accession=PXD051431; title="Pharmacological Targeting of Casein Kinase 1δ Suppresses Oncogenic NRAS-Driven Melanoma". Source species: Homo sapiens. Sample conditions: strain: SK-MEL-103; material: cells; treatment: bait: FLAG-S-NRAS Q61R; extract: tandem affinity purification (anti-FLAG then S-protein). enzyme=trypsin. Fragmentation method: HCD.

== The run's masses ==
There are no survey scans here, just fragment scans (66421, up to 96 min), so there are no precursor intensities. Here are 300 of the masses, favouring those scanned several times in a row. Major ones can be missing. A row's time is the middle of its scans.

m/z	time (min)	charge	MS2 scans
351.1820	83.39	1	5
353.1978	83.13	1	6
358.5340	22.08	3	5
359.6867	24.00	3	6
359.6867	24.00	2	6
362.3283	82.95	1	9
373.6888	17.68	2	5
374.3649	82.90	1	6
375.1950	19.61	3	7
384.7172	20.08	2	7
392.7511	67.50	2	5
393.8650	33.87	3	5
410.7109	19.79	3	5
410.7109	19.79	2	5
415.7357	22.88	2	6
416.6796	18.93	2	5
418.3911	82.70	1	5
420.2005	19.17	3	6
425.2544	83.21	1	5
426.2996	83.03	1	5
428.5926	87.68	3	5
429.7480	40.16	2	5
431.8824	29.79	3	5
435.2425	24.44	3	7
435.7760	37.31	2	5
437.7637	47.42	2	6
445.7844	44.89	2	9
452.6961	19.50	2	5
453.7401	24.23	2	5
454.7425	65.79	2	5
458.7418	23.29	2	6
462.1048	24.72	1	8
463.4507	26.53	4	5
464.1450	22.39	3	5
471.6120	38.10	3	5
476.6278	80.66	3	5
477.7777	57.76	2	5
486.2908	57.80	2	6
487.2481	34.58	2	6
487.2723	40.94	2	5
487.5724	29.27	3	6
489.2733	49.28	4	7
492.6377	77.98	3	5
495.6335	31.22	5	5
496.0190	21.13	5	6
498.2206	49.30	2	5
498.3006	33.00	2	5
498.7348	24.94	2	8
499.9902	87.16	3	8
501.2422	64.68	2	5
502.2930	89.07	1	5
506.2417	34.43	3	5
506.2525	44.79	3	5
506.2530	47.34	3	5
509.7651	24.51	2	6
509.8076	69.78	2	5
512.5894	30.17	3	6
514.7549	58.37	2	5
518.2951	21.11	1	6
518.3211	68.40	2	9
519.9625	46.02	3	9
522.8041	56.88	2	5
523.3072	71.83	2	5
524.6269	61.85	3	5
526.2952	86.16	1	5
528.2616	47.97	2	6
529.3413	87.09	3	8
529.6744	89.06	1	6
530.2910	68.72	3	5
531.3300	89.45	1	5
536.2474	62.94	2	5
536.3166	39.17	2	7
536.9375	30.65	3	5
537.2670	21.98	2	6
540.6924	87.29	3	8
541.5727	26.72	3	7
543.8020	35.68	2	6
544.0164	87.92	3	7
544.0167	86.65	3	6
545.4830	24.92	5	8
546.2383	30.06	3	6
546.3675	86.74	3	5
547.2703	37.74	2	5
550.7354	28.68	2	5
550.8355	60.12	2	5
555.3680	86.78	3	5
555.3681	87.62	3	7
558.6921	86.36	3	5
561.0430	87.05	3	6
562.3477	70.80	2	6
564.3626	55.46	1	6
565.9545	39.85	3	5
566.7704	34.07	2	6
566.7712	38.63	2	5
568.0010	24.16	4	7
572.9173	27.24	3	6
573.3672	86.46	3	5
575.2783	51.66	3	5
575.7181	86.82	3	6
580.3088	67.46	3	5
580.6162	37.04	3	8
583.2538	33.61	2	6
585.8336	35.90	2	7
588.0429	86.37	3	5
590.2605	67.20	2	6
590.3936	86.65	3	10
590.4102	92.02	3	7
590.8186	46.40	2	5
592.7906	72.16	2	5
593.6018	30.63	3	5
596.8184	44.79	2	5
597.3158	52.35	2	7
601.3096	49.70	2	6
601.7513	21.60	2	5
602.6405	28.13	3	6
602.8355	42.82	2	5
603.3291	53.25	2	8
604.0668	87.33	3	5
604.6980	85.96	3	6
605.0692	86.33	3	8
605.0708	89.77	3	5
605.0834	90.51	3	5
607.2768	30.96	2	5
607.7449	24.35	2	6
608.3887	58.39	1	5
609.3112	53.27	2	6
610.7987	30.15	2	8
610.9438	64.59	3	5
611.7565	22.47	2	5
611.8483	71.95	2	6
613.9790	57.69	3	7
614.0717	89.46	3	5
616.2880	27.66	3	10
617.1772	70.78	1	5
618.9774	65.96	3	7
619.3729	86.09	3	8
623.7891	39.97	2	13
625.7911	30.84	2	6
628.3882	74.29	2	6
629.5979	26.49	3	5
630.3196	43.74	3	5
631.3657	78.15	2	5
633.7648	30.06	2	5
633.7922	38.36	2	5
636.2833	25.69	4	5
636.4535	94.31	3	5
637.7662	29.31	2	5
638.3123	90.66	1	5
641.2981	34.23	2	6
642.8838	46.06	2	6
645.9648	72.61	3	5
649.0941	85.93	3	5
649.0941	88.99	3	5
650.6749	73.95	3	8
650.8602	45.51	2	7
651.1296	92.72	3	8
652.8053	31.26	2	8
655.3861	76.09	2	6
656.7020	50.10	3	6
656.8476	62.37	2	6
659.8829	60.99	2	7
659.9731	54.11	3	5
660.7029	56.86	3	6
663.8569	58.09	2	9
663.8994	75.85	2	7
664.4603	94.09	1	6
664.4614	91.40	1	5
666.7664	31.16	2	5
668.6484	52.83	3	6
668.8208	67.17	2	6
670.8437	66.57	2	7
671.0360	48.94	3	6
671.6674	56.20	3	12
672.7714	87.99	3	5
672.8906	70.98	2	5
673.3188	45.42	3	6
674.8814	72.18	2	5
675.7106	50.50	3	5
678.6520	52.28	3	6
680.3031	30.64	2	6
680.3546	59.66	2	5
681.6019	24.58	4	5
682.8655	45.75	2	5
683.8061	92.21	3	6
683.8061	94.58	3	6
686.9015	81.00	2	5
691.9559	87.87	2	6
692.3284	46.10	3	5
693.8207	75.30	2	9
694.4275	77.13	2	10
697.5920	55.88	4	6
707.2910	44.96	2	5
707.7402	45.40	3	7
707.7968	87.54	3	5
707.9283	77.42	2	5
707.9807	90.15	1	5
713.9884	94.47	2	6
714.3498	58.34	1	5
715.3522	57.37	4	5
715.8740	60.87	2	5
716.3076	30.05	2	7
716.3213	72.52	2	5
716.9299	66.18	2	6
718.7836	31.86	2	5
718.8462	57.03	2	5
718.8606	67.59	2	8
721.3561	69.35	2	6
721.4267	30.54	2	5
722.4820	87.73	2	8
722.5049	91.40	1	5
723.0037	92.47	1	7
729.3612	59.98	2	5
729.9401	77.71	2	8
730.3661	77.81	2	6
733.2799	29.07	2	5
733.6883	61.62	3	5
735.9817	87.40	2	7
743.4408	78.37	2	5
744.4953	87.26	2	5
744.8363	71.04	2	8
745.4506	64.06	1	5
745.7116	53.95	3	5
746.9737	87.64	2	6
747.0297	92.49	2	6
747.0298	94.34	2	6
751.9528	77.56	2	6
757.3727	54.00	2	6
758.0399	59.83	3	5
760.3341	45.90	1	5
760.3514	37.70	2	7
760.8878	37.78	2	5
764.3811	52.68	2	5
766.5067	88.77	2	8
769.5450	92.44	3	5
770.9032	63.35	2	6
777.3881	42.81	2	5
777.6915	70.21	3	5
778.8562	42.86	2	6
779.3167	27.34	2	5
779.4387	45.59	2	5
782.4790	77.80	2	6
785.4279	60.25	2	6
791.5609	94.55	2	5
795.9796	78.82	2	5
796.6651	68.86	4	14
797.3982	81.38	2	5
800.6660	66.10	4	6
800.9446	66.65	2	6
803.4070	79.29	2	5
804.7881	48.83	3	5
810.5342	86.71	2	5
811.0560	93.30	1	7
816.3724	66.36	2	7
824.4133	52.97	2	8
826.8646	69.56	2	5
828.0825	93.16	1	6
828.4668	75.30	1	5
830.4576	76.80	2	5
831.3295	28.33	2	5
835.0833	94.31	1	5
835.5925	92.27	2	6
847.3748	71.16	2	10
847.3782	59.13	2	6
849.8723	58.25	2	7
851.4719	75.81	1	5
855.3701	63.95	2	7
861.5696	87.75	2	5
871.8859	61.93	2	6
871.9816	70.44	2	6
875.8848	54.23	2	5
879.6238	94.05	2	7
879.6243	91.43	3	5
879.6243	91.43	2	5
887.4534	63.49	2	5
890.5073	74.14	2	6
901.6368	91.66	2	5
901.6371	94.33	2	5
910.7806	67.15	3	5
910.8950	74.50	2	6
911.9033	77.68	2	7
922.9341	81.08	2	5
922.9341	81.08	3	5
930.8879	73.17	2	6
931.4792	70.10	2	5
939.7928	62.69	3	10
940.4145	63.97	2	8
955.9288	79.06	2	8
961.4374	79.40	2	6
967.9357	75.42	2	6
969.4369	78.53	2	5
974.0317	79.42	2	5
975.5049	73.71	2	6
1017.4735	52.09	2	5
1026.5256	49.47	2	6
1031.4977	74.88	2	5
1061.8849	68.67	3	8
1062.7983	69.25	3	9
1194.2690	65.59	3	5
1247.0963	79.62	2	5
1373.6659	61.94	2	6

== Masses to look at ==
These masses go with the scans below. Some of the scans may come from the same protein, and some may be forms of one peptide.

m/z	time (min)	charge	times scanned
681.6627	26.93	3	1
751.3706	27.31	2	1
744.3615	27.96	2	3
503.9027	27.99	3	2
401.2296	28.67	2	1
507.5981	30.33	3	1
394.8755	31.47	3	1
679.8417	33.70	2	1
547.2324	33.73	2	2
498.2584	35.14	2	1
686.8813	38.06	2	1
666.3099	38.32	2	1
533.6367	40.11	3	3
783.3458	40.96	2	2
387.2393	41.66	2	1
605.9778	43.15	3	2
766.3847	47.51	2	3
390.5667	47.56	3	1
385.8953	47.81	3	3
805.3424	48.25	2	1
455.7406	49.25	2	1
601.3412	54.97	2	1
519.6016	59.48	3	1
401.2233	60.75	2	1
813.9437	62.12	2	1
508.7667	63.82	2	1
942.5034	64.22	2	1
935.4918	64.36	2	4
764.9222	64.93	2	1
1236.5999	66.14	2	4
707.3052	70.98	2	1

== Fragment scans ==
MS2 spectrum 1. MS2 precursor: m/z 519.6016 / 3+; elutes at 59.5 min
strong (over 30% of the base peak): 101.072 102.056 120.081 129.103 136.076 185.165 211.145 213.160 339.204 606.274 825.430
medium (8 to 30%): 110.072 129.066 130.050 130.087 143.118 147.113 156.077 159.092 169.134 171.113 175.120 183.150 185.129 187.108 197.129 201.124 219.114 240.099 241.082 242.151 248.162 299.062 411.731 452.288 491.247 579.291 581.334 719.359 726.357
Peak identities: 147.113 [y1], 248.162 [y2], 491.247 [y4], 606.274 [y5], 719.359 [y6], 211.145 [b2], 339.204 [b3], 452.288 [b4], 581.334 [b5], 129.103 [y1-H2O], 130.087 [y1-NH3], 183.150 [a2], 101.072 [imm(Q)], 102.056 [imm(E)]
Leading candidate: [Delta:H(2)C(2)]-IAQLEEQLDNETK
Confidence: strong

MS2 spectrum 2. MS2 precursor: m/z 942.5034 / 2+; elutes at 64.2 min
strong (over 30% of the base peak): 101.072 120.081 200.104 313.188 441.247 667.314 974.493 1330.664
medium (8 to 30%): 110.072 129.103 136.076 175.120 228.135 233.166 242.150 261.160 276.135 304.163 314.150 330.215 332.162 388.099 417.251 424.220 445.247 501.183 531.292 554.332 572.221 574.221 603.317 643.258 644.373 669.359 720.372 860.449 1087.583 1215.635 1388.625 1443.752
Peak identities: none
Leading candidate: no peptide assigned

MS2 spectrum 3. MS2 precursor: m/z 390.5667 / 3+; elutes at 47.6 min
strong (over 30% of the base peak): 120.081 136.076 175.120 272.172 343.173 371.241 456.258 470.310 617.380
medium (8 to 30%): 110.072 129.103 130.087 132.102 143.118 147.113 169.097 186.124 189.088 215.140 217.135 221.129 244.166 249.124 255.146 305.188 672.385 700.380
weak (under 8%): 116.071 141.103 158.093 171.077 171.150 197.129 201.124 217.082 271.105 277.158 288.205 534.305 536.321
Peak identities: 175.120 [y1], 272.172 [y2], 371.241 [y3], 186.124 [y3(2+)], 470.310 [y4], 617.380 [y5], 343.173 [b3], 456.258 [b4], 277.158 [b5(2+)], 700.380 [b6], 158.093 [y1-NH3], 255.146 [y2-NH3], 672.385 [a6], 197.129 [internal VP], 120.081 [imm(F)]
Leading candidate: RGD[Methyl]LPFVVPR
Confidence: weak
Not ruled out: R[Methyl]GDLPFVVPR - very weak

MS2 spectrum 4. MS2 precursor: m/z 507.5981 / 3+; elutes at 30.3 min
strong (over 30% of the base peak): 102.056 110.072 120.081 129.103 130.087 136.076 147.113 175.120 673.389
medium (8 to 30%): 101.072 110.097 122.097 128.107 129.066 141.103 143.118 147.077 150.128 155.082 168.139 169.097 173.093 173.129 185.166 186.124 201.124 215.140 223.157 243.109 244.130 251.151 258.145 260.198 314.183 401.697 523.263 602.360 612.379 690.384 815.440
Peak identities: 147.113 [y1], 260.198 [y2], 251.151 [b2], 401.697 [b7(2+)], 129.103 [y1-H2O], 130.087 [y1-NH3], 223.157 [a2], 102.056 [imm(E)], 110.072 [imm(H)]
Leading candidate: HLVEGEHVTSDGLK
Confidence: moderate

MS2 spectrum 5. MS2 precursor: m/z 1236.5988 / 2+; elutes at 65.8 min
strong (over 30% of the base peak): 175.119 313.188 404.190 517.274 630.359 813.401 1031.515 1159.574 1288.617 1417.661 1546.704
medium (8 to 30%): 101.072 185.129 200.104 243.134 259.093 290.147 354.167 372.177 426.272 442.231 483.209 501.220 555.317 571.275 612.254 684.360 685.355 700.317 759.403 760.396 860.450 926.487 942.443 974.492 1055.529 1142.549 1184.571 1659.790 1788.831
Peak identities: 175.119 [y1], 290.147 [y2], 404.190 [y3], 517.274 [y4], 630.359 [y5], 759.403 [y6], 860.450 [y7], 974.492 [y8], 1031.515 [y9], 1159.574 [y10], 1288.617 [y11], 1417.661 [y12], 1546.704 [y13], 1659.790 [y14], 1788.831 [y15], 185.129 [b2], 313.188 [b3], 426.272 [b4], 555.317 [b5], 684.360 [b6], 813.401 [b7], 926.487 [b8], 1055.529 [b9], 1184.571 [b10], 1142.549 [y10-NH3], 200.104 [internal AQ], 243.134 [internal LE], 259.093 [internal EE], 354.167 [internal LEE-H2O], 372.177 [internal LEE], 442.231 [internal AQLE], 501.220 [internal LEEE], 101.072 [imm(Q)]
Leading candidate: IAQLEEELEEEQGNTELINDR
Confidence: very strong

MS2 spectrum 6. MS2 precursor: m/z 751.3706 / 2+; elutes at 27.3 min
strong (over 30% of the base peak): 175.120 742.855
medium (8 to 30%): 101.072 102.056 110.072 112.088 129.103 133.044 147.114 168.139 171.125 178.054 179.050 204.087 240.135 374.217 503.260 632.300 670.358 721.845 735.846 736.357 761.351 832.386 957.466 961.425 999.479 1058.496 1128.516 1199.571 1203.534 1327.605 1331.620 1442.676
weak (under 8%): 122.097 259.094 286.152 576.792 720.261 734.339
Peak identities: 175.120 [y1], 374.217 [y3], 503.260 [y4], 632.300 [y5], 761.351 [y6], 832.386 [y7], 961.425 [y8], 1203.534 [y10], 1331.620 [y11], 670.358 [b5], 999.479 [b8], 1128.516 [b9], 1199.571 [b10], 1327.605 [b11], 286.152 [y2-NH3], 742.855 [precursor-NH3(2+)], 259.094 [internal EE], 101.072 [imm(Q)], 102.056 [imm(E)], 112.088 [imm(R-NH3)]
Leading candidate: R[Methyl]QLEEAEEEAQR
Confidence: strong

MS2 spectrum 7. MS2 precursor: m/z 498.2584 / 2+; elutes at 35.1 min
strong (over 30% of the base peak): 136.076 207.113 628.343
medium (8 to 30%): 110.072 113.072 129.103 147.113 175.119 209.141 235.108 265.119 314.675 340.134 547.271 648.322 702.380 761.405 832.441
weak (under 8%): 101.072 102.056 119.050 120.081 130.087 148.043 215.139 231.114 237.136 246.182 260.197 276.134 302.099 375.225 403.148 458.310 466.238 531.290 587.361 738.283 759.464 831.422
Peak identities: 147.113 [y1], 246.182 [y2], 375.225 [y3], 547.271 [y5], 648.322 [y6], 761.405 [y7], 832.441 [y8], 235.108 [b2], 129.103 [y1-H2O], 130.087 [y1-NH3], 207.113 [a2], 215.139 [internal LT], 302.099 [internal GDE], 403.148 [internal TGDE], 102.056 [imm(E)], 136.076 [imm(Y)]
Leading candidate: YALTGDEVK
Confidence: very strong

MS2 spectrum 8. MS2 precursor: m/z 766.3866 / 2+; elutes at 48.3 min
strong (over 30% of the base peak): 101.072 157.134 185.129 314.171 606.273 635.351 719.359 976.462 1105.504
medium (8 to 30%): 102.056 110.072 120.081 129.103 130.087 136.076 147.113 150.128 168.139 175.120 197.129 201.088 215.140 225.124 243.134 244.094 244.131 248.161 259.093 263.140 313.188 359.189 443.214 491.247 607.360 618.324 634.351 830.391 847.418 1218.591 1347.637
Compared with scan 1, this peptide measures about 25.02 Da lighter. Shared peaks include scan 1's y1, y2, y4, y5 and y6. Shifted by that mass: that scan's b3 to 314.171.
Peak identities: 147.113 [y1], 248.161 [y2], 491.247 [y4], 606.273 [y5], 719.359 [y6], 847.418 [y7], 976.462 [y8], 1105.504 [y9], 1218.591 [y10], 1347.637 [y11], 185.129 [b2], 314.171 [b3], 129.103 [y1-H2O], 130.087 [y1-NH3], 830.391 [y7-NH3], 157.134 [a2], 201.088 [internal AQ[Deamidated]], 215.140 [internal Q[Deamidated]L-CO], 243.134 [internal Q[Deamidated]L], 244.094 [internal NE], 259.093 [internal EE], 443.214 [internal AQ[Deamidated]LE], 101.072 [imm(Q)], 102.056 [imm(E)]
Leading candidate: IAQ[Deamidated]LEEQLDNETK
Confidence: strong
Not ruled out: IAQLEEQLDNETK via the M+1 peak - very weak

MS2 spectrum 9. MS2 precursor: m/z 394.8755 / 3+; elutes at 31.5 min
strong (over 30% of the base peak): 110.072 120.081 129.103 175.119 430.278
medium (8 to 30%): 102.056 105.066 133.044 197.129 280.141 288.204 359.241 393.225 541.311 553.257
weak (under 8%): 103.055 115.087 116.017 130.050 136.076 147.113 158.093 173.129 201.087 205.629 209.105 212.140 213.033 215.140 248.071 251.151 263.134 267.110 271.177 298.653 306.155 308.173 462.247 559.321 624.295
Peak identities: 175.119 [y1], 288.204 [y2], 359.241 [y3], 430.278 [y4], 559.321 [y5], 280.141 [b3], 393.225 [b4], 553.257 [b5], 624.295 [b6], 158.093 [y1-NH3], 271.177 [y2-NH3], 541.311 [y5-H2O], 115.087 [a2], 201.087 [internal AE], 209.105 [internal AH], 251.151 [internal HL], 102.056 [imm(E)], 110.072 [imm(H)], 133.044 [imm(C(cam))]
Leading candidate: AAHLC[Carbamidomethyl]AEAALR
Confidence: very strong

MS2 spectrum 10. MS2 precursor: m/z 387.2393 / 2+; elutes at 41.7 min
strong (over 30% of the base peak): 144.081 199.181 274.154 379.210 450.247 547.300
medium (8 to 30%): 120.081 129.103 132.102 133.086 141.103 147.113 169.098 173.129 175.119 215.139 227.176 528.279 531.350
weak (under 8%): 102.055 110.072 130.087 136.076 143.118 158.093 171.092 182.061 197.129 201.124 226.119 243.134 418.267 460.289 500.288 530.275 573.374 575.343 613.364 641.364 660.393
Peak identities: 175.119 [y1], 379.210 [y3], 450.247 [y4], 547.300 [y5], 274.154 [y5(2+)], 227.176 [b2], 158.093 [y1-NH3], 530.275 [y5-NH3], 199.181 [a2], 141.103 [internal PA-CO], 169.098 [internal PA], 226.119 [internal PAG], 120.081 [imm(F)]
Leading candidate: LLPAGFR
Confidence: very strong

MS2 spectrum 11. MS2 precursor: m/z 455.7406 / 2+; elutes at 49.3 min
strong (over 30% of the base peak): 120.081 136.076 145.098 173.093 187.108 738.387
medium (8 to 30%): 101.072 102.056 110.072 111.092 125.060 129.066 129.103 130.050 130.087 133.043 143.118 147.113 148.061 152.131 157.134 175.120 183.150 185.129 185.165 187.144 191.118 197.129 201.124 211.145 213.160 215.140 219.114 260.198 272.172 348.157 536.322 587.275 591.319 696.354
Peak identities: 147.113 [y1], 260.198 [y2], 591.319 [y5], 738.387 [y6], 173.093 [b2], 129.103 [y1-H2O], 130.087 [y1-NH3], 145.098 [a2], 348.157 [internal FAE], 102.056 [imm(E)], 120.081 [imm(F)]
Leading candidate: TAFAEMLK
Confidence: very strong

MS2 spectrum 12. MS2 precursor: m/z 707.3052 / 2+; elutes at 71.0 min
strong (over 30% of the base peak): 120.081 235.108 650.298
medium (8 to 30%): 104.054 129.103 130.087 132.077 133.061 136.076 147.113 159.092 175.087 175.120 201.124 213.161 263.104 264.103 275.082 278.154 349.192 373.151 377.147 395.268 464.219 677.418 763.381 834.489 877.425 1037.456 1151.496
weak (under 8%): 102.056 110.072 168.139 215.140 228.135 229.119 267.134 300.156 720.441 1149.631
Peak identities: 147.113 [y1], 278.154 [y2], 349.192 [y3], 464.219 [y4], 650.298 [y5], 763.381 [y6], 877.425 [y7], 1037.456 [y8], 1151.496 [y9], 263.104 [b2], 377.147 [b3], 129.103 [y1-H2O], 130.087 [y1-NH3], 235.108 [a2], 228.135 [internal NI], 275.082 [internal NC[Carbamidomethyl]], 373.151 [internal WDA], 104.054 [imm(M)], 120.081 [imm(F)], 159.092 [imm(W)]
Leading candidate: DFNC[Carbamidomethyl]NIWDAMK
Confidence: very strong

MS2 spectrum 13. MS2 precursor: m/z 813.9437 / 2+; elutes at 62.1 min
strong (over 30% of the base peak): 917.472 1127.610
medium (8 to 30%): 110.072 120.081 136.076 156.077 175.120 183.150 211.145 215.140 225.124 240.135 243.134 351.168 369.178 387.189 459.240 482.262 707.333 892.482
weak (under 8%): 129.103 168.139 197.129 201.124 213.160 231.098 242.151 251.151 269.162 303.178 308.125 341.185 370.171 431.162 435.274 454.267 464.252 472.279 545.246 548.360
Peak identities: 175.120 [y1], 303.178 [y2], 707.333 [y6], 917.472 [y8], 459.240 [y8(2+)], 1127.610 [y10], 243.134 [b2], 387.189 [b4], 225.124 [b2-H2O], 369.178 [b4-H2O], 482.262 [b5-H2O], 215.140 [a2], 183.150 [internal LP-CO], 201.124 [internal SL], 211.145 [internal LP]
Leading candidate: ELGSLPLPLSTSEQR
Confidence: very strong

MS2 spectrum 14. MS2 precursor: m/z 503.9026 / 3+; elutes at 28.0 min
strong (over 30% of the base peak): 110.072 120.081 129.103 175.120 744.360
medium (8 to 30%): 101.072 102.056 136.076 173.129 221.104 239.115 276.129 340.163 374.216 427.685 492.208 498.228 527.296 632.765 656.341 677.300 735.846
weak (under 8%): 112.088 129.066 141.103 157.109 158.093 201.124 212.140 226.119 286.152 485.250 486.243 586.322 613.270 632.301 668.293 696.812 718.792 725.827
Peak identities: 175.120 [y1], 374.216 [y3], 427.685 [y7(2+)], 492.208 [y8(2+)], 613.270 [y10(2+)], 677.300 [y11(2+)], 527.296 [b4], 656.341 [b5], 668.293 [b11(2+)], 157.109 [y1-H2O], 158.093 [y1-NH3], 286.152 [y2-NH3], 485.250 [y4-H2O], 498.228 [precursor-NH3(3+)], 101.072 [imm(Q)], 102.056 [imm(E)], 112.088 [imm(R-NH3)]
Leading candidate: RQLEEAEEEAQR with a sodium ion in place of a proton (+21.982 Da) (unlocalised)
Confidence: strong

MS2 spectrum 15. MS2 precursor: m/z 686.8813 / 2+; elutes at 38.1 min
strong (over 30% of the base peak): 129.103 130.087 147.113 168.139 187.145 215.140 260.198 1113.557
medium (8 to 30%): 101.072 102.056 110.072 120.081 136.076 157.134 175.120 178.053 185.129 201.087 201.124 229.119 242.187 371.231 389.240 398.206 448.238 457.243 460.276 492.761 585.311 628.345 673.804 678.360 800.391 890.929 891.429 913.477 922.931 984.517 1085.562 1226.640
Peak identities: 147.113 [y1], 260.198 [y2], 389.240 [y3], 460.276 [y4], 185.129 [b2], 800.391 [b7], 913.477 [b8], 457.243 [b8(2+)], 984.517 [b9], 492.761 [b9(2+)], 1113.557 [b10], 1226.640 [b11], 129.103 [y1-H2O], 130.087 [y1-NH3], 242.187 [y2-H2O], 371.231 [y3-H2O], 448.238 [b8-H2O(2+)], 157.134 [a2], 1085.562 [a10], 678.360 [precursor-NH3(2+)], 187.145 [internal TL-CO], 201.087 [internal AE], 215.140 [internal TL], 102.056 [imm(E)]
Leading candidate: ALRDNETLAELK
Confidence: very strong

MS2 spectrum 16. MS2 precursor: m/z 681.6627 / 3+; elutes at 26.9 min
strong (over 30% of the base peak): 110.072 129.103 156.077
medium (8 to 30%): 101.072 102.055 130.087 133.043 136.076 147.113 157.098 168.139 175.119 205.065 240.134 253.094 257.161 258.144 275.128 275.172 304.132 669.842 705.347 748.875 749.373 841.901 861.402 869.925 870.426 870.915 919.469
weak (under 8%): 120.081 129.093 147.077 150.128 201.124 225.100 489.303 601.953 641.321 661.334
Peak identities: 147.113 [y1], 275.172 [y2], 489.303 [y4], 919.469 [y8], 641.321 [y11(2+)], 669.842 [y12(2+)], 705.347 [y13(2+)], 748.875 [y14(2+)], 869.925 [y17(2+)], 157.098 [b2], 304.132 [b3], 130.087 [y1-NH3], 257.161 [y2-H2O], 258.144 [y2-NH3], 661.334 [y12-NH3(2+)], 861.402 [y17-NH3(2+)], 240.134 [b3-CH4SO], 129.103 [a2], 205.065 [internal M[Oxidation]G], 101.072 [imm(Q)], 102.055 [imm(E)], 110.072 [imm(H)], 749.373 [y14(2+) isotope], 870.426 [y17(2+) isotope]
Leading candidate: GVM[Oxidation]GGQSAGPQHTEAETIQK via the M+1 peak
Confidence: strong

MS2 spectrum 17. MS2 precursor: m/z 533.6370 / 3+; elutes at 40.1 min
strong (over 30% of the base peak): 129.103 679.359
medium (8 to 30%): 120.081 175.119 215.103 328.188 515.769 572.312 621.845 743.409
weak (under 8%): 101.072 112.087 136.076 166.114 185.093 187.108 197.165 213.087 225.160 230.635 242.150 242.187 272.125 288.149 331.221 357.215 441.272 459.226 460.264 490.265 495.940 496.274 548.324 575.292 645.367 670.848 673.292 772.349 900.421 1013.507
Peak identities: 175.119 [y1], 331.221 [y2], 166.114 [y2(2+)], 460.264 [y3], 230.635 [y3(2+)], 575.292 [y4], 288.149 [y4(2+)], 459.226 [y7(2+)], 515.769 [y8(2+)], 572.312 [y9(2+)], 621.845 [y10(2+)], 679.359 [y11(2+)], 743.409 [y12(2+)], 495.940 [y12(3+)], 242.187 [b2], 357.215 [b3], 673.292 [y5-NH3], 900.421 [y7-NH3], 1013.507 [y8-NH3], 670.848 [y11-NH3(2+)], 225.160 [b2-NH3], 187.108 [internal DV-CO], 215.103 [internal DV], 242.150 [internal LQ], 328.188 [internal DVL], 441.272 [internal DVLL], 101.072 [imm(Q)], 112.087 [imm(R-NH3)], 496.274 [y12(3+) isotope]
Leading candidate: LKDVLLQVDDERR
Confidence: very strong

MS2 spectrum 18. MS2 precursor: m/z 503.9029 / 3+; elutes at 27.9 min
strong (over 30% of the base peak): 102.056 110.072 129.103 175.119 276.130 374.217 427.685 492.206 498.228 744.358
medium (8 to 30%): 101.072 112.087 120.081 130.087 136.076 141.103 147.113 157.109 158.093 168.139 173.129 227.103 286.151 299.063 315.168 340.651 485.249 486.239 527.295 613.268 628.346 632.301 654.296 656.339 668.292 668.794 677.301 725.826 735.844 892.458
Peak identities: none
Leading candidate: unassigned

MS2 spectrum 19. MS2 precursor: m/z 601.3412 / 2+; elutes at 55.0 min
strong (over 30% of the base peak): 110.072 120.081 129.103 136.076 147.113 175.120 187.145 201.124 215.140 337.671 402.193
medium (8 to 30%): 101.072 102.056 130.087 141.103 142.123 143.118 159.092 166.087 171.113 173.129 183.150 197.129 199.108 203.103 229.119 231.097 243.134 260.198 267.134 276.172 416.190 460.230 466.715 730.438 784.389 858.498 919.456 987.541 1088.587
Peak identities: 147.113 [y1], 260.198 [y2], 730.438 [y6], 858.498 [y7], 987.541 [y8], 1088.587 [y9], 215.140 [b2], 129.103 [y1-H2O], 130.087 [y1-NH3], 197.129 [b2-H2O], 187.145 [a2], 101.072 [imm(Q)], 102.056 [imm(E)]
Leading candidate: ITEQDLELIK
Confidence: very strong

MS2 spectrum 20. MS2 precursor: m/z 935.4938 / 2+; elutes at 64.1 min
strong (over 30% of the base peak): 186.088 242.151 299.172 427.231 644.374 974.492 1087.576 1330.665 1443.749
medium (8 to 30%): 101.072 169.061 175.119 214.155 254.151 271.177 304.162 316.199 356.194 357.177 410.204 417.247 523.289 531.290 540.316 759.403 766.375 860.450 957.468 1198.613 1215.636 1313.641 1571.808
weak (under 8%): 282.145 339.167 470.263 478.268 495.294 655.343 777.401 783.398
Peak identities: 175.119 [y1], 304.162 [y2], 417.247 [y3], 531.290 [y4], 644.374 [y5], 759.403 [y6], 860.450 [y7], 974.492 [y8], 1087.576 [y9], 1215.636 [y10], 1330.665 [y11], 1443.749 [y12], 1571.808 [y13], 186.088 [b2], 299.172 [b3], 427.231 [b4], 540.316 [b5], 655.343 [b6], 783.398 [b7], 957.468 [y8-NH3], 1198.613 [y10-NH3], 1313.641 [y11-NH3], 777.401 [y13-H2O(2+)], 169.061 [b2-NH3], 282.145 [b3-NH3], 410.204 [b4-NH3], 523.289 [b5-NH3], 766.375 [b7-NH3], 271.177 [a3], 214.155 [internal LQ-CO], 242.151 [internal LQ], 356.194 [internal NLQ], 357.177 [internal QID], 470.263 [internal LQID], 101.072 [imm(Q)]
Leading candidate: ANLQIDQINTDLNLER
Confidence: very strong

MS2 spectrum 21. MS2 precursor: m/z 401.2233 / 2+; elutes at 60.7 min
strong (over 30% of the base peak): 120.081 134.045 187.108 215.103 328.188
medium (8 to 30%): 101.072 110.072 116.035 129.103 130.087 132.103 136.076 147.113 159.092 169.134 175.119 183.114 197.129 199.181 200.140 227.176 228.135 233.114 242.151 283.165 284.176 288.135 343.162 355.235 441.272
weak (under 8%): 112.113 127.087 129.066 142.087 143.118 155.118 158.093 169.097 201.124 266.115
Peak identities: 134.045 [y1], 233.114 [y2], 215.103 [b2], 328.188 [b3], 441.272 [b4], 116.035 [y1-H2O], 343.162 [y3-H2O], 187.108 [a2], 199.181 [internal LL-CO], 200.140 [internal QV-CO], 227.176 [internal LL], 228.135 [internal QV], 242.151 [internal LQ], 355.235 [internal LLQ], 101.072 [imm(Q)]
Leading candidate: DVLLQVD
Confidence: strong

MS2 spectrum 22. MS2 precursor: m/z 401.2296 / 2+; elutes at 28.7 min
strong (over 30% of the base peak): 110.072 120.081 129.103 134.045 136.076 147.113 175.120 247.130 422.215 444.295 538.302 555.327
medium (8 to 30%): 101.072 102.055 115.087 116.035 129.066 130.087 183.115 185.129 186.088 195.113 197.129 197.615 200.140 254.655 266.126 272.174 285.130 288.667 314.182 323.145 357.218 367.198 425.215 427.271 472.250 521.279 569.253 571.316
Peak identities: 134.045 [y1], 247.130 [y2], 200.140 [b2], 314.182 [b3], 427.271 [b4], 555.327 [b5], 116.035 [y1-H2O], 183.115 [b2-NH3], 538.302 [b5-NH3], 101.072 [imm(Q)]
Leading candidate: KANLQID
Confidence: very strong

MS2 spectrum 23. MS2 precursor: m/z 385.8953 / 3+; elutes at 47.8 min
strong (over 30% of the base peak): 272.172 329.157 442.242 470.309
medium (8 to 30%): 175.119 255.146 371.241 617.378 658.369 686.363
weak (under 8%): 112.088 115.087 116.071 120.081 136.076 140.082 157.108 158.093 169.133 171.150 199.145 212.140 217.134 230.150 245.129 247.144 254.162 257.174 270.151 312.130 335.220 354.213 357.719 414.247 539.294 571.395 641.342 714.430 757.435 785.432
Peak identities: 175.119 [y1], 272.172 [y2], 371.241 [y3], 470.309 [y4], 617.378 [y5], 714.430 [y6], 357.719 [y6(2+)], 329.157 [b3], 442.242 [b4], 539.294 [b5], 270.151 [b5(2+)], 686.363 [b6], 785.432 [b7], 157.108 [y1-H2O], 158.093 [y1-NH3], 254.162 [y2-H2O], 255.146 [y2-NH3], 354.213 [y3-NH3], 312.130 [b3-NH3], 414.247 [a4], 658.369 [a6], 757.435 [a7], 171.150 [internal VV-CO], 199.145 [internal VV], 217.134 [internal PF-CO], 245.129 [internal PF], 247.144 [internal FV], 112.088 [imm(R-NH3)], 120.081 [imm(F)]
Leading candidate: RGDLPFVVPR
Confidence: very strong

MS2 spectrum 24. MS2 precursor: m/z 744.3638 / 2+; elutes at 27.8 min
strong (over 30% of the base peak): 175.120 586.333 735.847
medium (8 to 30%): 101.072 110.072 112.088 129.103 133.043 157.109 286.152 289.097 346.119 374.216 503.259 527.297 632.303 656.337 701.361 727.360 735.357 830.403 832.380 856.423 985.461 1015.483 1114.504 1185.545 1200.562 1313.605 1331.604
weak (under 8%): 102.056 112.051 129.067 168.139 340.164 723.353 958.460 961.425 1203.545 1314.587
Relative to scan 6, this peptide measures about 14.01 Da lighter. The peaks in common include scan 6's y1, y3, y4, y5, y7, y8, y10 and y11. Moved by the same mass: that scan's b5 to 656.337, b8 to 985.461, b9 to 1114.504, b10 to 1185.545, b11 to 1313.605.
Peak identities: 175.120 [y1], 374.216 [y3], 503.259 [y4], 632.303 [y5], 832.380 [y7], 961.425 [y8], 1203.545 [y10], 1331.604 [y11], 527.297 [b4], 656.337 [b5], 856.423 [b7], 985.461 [b8], 1114.504 [b9], 1185.545 [b10], 1313.605 [b11], 157.109 [y1-H2O], 286.152 [y2-NH3], 1314.587 [y11-NH3], 735.357 [precursor-H2O(2+)], 735.847 [precursor-NH3(2+)], 101.072 [imm(Q)], 102.056 [imm(E)], 112.088 [imm(R-NH3)]
Leading candidate: RQLEEAEEEAQR
Confidence: very strong
Likely interfering peptide: GAC[Carbamidomethyl]GQGQEDPNSLR [z=2] - 129.067 [b2], 289.097 [b3], 346.119 [b4], 586.333 [y5], 701.361 [y6], 830.403 [y7], 958.460 [y8], 1015.483 [y9], 1200.562 [y11]

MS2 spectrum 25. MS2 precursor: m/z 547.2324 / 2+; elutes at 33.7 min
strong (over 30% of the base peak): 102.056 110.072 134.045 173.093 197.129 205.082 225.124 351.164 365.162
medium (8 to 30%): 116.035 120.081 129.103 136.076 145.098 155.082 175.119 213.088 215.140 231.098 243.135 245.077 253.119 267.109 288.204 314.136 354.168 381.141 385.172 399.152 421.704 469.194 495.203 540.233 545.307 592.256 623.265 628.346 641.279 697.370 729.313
Peak identities: 134.045 [y1], 205.082 [y2], 243.135 [b2], 116.035 [y1-H2O], 225.124 [b2-H2O], 354.168 [b3-H2O], 469.194 [b4-H2O], 540.233 [b5-H2O], 641.279 [b6-H2O], 102.056 [a1], 215.140 [a2]
Leading candidate: ELEDATETAD
Confidence: moderate

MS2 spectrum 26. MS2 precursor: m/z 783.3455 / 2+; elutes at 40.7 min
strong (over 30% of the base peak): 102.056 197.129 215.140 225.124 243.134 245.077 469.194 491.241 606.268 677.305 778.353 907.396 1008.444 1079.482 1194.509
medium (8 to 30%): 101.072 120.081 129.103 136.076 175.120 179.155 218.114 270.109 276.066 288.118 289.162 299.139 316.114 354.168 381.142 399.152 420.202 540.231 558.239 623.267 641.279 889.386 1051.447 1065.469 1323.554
Peak identities: 175.120 [y1], 289.162 [y2], 420.202 [y3], 491.241 [y4], 606.268 [y5], 677.305 [y6], 778.353 [y7], 907.396 [y8], 1008.444 [y9], 1079.482 [y10], 1194.509 [y11], 1323.554 [y12], 243.134 [b2], 558.239 [b5], 889.386 [b8], 225.124 [b2-H2O], 354.168 [b3-H2O], 469.194 [b4-H2O], 540.231 [b5-H2O], 641.279 [b6-H2O], 102.056 [a1], 215.140 [a2], 245.077 [internal ED], 270.109 [internal DAT-H2O], 288.118 [internal DAT], 316.114 [internal EDA]
Leading candidate: ELEDATETADAMNR
Confidence: very strong

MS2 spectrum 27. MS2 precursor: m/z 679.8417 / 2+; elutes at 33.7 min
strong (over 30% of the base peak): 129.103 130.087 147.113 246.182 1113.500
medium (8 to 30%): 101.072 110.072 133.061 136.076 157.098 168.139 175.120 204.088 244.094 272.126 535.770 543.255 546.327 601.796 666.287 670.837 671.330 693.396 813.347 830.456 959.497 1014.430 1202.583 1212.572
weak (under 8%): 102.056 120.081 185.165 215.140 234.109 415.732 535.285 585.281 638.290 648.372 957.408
Peak identities: 147.113 [y1], 246.182 [y2], 546.327 [y5], 693.396 [y6], 830.456 [y7], 415.732 [y7(2+)], 959.497 [y8], 1202.583 [y10], 601.796 [y10(2+)], 157.098 [b2], 272.126 [b3], 666.287 [b6], 1014.430 [b9], 1113.500 [b10], 1212.572 [b11], 130.087 [y1-NH3], 535.770 [y9-NH3(2+)], 129.103 [a2], 638.290 [a6], 670.837 [precursor-H2O(2+)], 671.330 [precursor-NH3(2+)], 244.094 [internal DQ], 101.072 [imm(Q)], 102.056 [imm(E)], 110.072 [imm(H)], 120.081 [imm(F)]
Leading candidate: GVDQEHFSNVVK
Confidence: very strong

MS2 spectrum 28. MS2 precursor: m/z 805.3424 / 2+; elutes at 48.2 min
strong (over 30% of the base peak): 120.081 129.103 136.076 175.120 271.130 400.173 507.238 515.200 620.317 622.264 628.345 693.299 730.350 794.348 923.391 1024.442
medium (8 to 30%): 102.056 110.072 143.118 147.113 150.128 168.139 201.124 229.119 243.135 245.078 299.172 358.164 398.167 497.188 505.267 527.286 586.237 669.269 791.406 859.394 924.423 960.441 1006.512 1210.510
Peak identities: 175.120 [y1], 507.238 [y4], 622.264 [y5], 693.299 [y6], 794.348 [y7], 923.391 [y8], 1024.442 [y9], 1210.510 [y11], 271.130 [b2], 400.173 [b3], 515.200 [b4], 586.237 [b5], 730.350 [y7-CH4SO], 859.394 [y8-CH4SO], 960.441 [y9-CH4SO], 497.188 [b4-H2O], 669.269 [b6-H2O], 243.135 [a2], 245.078 [internal ED], 358.164 [internal LED], 102.056 [imm(E)]
Leading candidate: [Formyl]-ELEDATETADAM[Oxidation]NR
Confidence: strong

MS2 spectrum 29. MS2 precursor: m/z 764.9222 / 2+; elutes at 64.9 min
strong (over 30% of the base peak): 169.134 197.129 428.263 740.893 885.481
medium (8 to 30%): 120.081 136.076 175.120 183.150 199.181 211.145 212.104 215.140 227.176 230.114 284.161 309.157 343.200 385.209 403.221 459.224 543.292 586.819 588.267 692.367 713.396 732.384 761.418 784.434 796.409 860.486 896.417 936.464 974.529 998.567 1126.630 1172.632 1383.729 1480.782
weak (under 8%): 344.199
Peak identities: 175.120 [y1], 428.263 [y4], 543.292 [y5], 713.396 [y7], 784.434 [y8], 885.481 [y9], 998.567 [y10], 1126.630 [y11], 403.221 [b4], 284.161 [b3-H2O], 385.209 [b4-H2O], 212.104 [internal TAG-H2O], 230.114 [internal TAG], 343.200 [internal LTQ]
Leading candidate: STLTQITAGLDPVGR
Confidence: very strong

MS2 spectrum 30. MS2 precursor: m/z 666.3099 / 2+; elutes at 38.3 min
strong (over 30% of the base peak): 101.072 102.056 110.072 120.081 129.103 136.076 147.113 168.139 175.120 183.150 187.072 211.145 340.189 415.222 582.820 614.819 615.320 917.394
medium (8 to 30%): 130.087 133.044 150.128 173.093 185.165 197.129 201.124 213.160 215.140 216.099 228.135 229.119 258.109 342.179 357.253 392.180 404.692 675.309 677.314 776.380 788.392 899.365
Peak identities: 415.222 [y4], 917.394 [b8], 187.072 [y2-H2O], 102.056 [imm(E)], 110.072 [imm(H)], 120.081 [imm(F)], 133.044 [imm(C(cam))]
Leading candidate: VAHSFNC[Carbamidomethyl]TPIEG
Confidence: weak

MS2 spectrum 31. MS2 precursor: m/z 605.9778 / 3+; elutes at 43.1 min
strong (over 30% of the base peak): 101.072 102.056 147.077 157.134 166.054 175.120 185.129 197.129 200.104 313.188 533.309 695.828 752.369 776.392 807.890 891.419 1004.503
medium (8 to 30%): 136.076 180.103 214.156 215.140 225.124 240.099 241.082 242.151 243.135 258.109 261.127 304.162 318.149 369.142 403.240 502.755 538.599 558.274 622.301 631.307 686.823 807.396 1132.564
Peak identities: 175.120 [y1], 304.162 [y2], 533.309 [y4], 776.392 [y6], 891.419 [y7], 1004.503 [y8], 502.755 [y8(2+)], 1132.564 [y9], 631.307 [y10(2+)], 695.828 [y11(2+)], 752.369 [y12(2+)], 185.129 [b2], 313.188 [b3], 558.274 [y9-NH3(2+)], 622.301 [y10-H2O(2+)], 686.823 [y11-H2O(2+)], 807.396 [y13-H2O(2+)], 807.890 [y13-NH3(2+)], 157.134 [a2], 200.104 [internal AQ], 214.156 [internal QL-CO], 215.140 [internal LE-CO], 225.124 [internal LE-H2O], 240.099 [internal EQ-H2O], 242.151 [internal QL], 243.135 [internal LE], 258.109 [internal EQ], 101.072 [imm(Q)], 102.056 [imm(E)]
Leading candidate: IAQLEEQLDNETKER
Confidence: very strong

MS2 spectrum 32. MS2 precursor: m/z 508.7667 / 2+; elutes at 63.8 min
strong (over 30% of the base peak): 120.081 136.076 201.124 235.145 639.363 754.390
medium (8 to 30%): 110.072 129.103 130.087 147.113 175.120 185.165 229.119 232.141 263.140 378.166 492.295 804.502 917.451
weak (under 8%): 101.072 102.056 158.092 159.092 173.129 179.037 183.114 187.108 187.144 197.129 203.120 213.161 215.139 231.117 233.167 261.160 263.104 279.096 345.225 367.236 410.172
Peak identities: 175.120 [y1], 232.141 [y2], 345.225 [y3], 492.295 [y4], 639.363 [y5], 754.390 [y6], 917.451 [y7], 263.140 [b2], 378.166 [b3], 158.092 [y1-NH3], 235.145 [a2], 233.167 [internal FI-CO], 261.160 [internal FI], 263.104 [internal DF], 410.172 [internal DFF], 120.081 [imm(F)], 136.076 [imm(Y)]
Leading candidate: VYDFFIGR
Confidence: very strong

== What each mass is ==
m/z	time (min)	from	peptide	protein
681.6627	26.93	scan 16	GVM[Oxidation]GGQSAGPQHTEAETIQK via the M+1 peak	USO1
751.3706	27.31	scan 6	R[Methyl]QLEEAEEEAQR	MYH9
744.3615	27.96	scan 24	RQLEEAEEEAQR	MYH9
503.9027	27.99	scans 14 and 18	RQLEEAEEEAQR with a sodium ion in place of a proton (+21.982 Da); the site is not settled	MYH9
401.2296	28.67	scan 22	KANLQID	MYH9
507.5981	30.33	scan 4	HLVEGEHVTSDGLK (uncertain)	MYO5C, if the peptide is right
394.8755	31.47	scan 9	AAHLC[Carbamidomethyl]AEAALR	PA2G4
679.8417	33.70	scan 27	GVDQEHFSNVVK	TMOD3
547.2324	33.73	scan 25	ELEDATETAD (uncertain)	MYH9, if the peptide is right
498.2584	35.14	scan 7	YALTGDEVK	RPS4X (or a close relative)
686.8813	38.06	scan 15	ALRDNETLAELK	TMOD3
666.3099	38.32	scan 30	VAHSFNC[Carbamidomethyl]TPIEG (uncertain)	PA2G4, if the peptide is right
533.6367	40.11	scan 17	LKDVLLQVDDERR	MYH9
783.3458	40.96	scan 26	ELEDATETADAMNR	MYH9
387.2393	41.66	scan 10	LLPAGFR	TMOD3
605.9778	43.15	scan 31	IAQLEEQLDNETKER	MYH9
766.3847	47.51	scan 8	IAQ[Deamidated]LEEQLDNETK	MYH9
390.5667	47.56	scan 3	RGD[Methyl]LPFVVPR (site uncertain)	MYH9
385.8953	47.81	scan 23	RGDLPFVVPR	MYH9
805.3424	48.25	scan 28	[Formyl]-ELEDATETADAM[Oxidation]NR	MYH9
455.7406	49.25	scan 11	TAFAEMLK	TMOD3
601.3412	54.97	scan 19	ITEQDLELIK	STX12
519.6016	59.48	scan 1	[Delta:H(2)C(2)]-IAQLEEQLDNETK	MYH9
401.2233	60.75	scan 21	DVLLQVD	MYH9
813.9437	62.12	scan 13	ELGSLPLPLSTSEQR	STX12
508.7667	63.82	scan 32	VYDFFIGR	LBR
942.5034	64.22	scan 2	unlabelled	-
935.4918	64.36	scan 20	ANLQIDQINTDLNLER	MYH9
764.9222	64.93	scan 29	STLTQITAGLDPVGR	GNB2
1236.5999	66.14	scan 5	IAQLEEELEEEQGNTELINDR	MYH9
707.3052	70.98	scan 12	DFNC[Carbamidomethyl]NIWDAMK	GNB2

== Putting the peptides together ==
- Scans 1, 3, 5, 6, 8, 14, 17, 20, 21, 22, 23, 24, 26, 28 and 31: 10 peptides of Myosin-9 (MYH9, P35579). These scans cover residues 1731-1751, 1754-1770, 1816-1830, 1844-1856, 1877-1888, 1899-1912 and 1923-1932 of its 1960 residues. Scan 25 may belong here too.
- Scans 10, 11, 15 and 27: 4 peptides of Tropomodulin-3 (TMOD3, Q9NYL9). These scans cover residues 45-51, 158-169, 245-252 and 278-289 of its 352 residues.
- Scans 12 and 29: 2 peptides of Guanine nucleotide-binding protein G(I)/G(S)/G(T) subunit beta-2 (GNB2, P62879). These scans cover residues 28-42 and 291-301 of its 340 residues.
- Scans 13 and 19: 2 peptides of Syntaxin-12 (STX12, Q86Y82). These scans cover residues 83-97 and 173-182 of its 276 residues.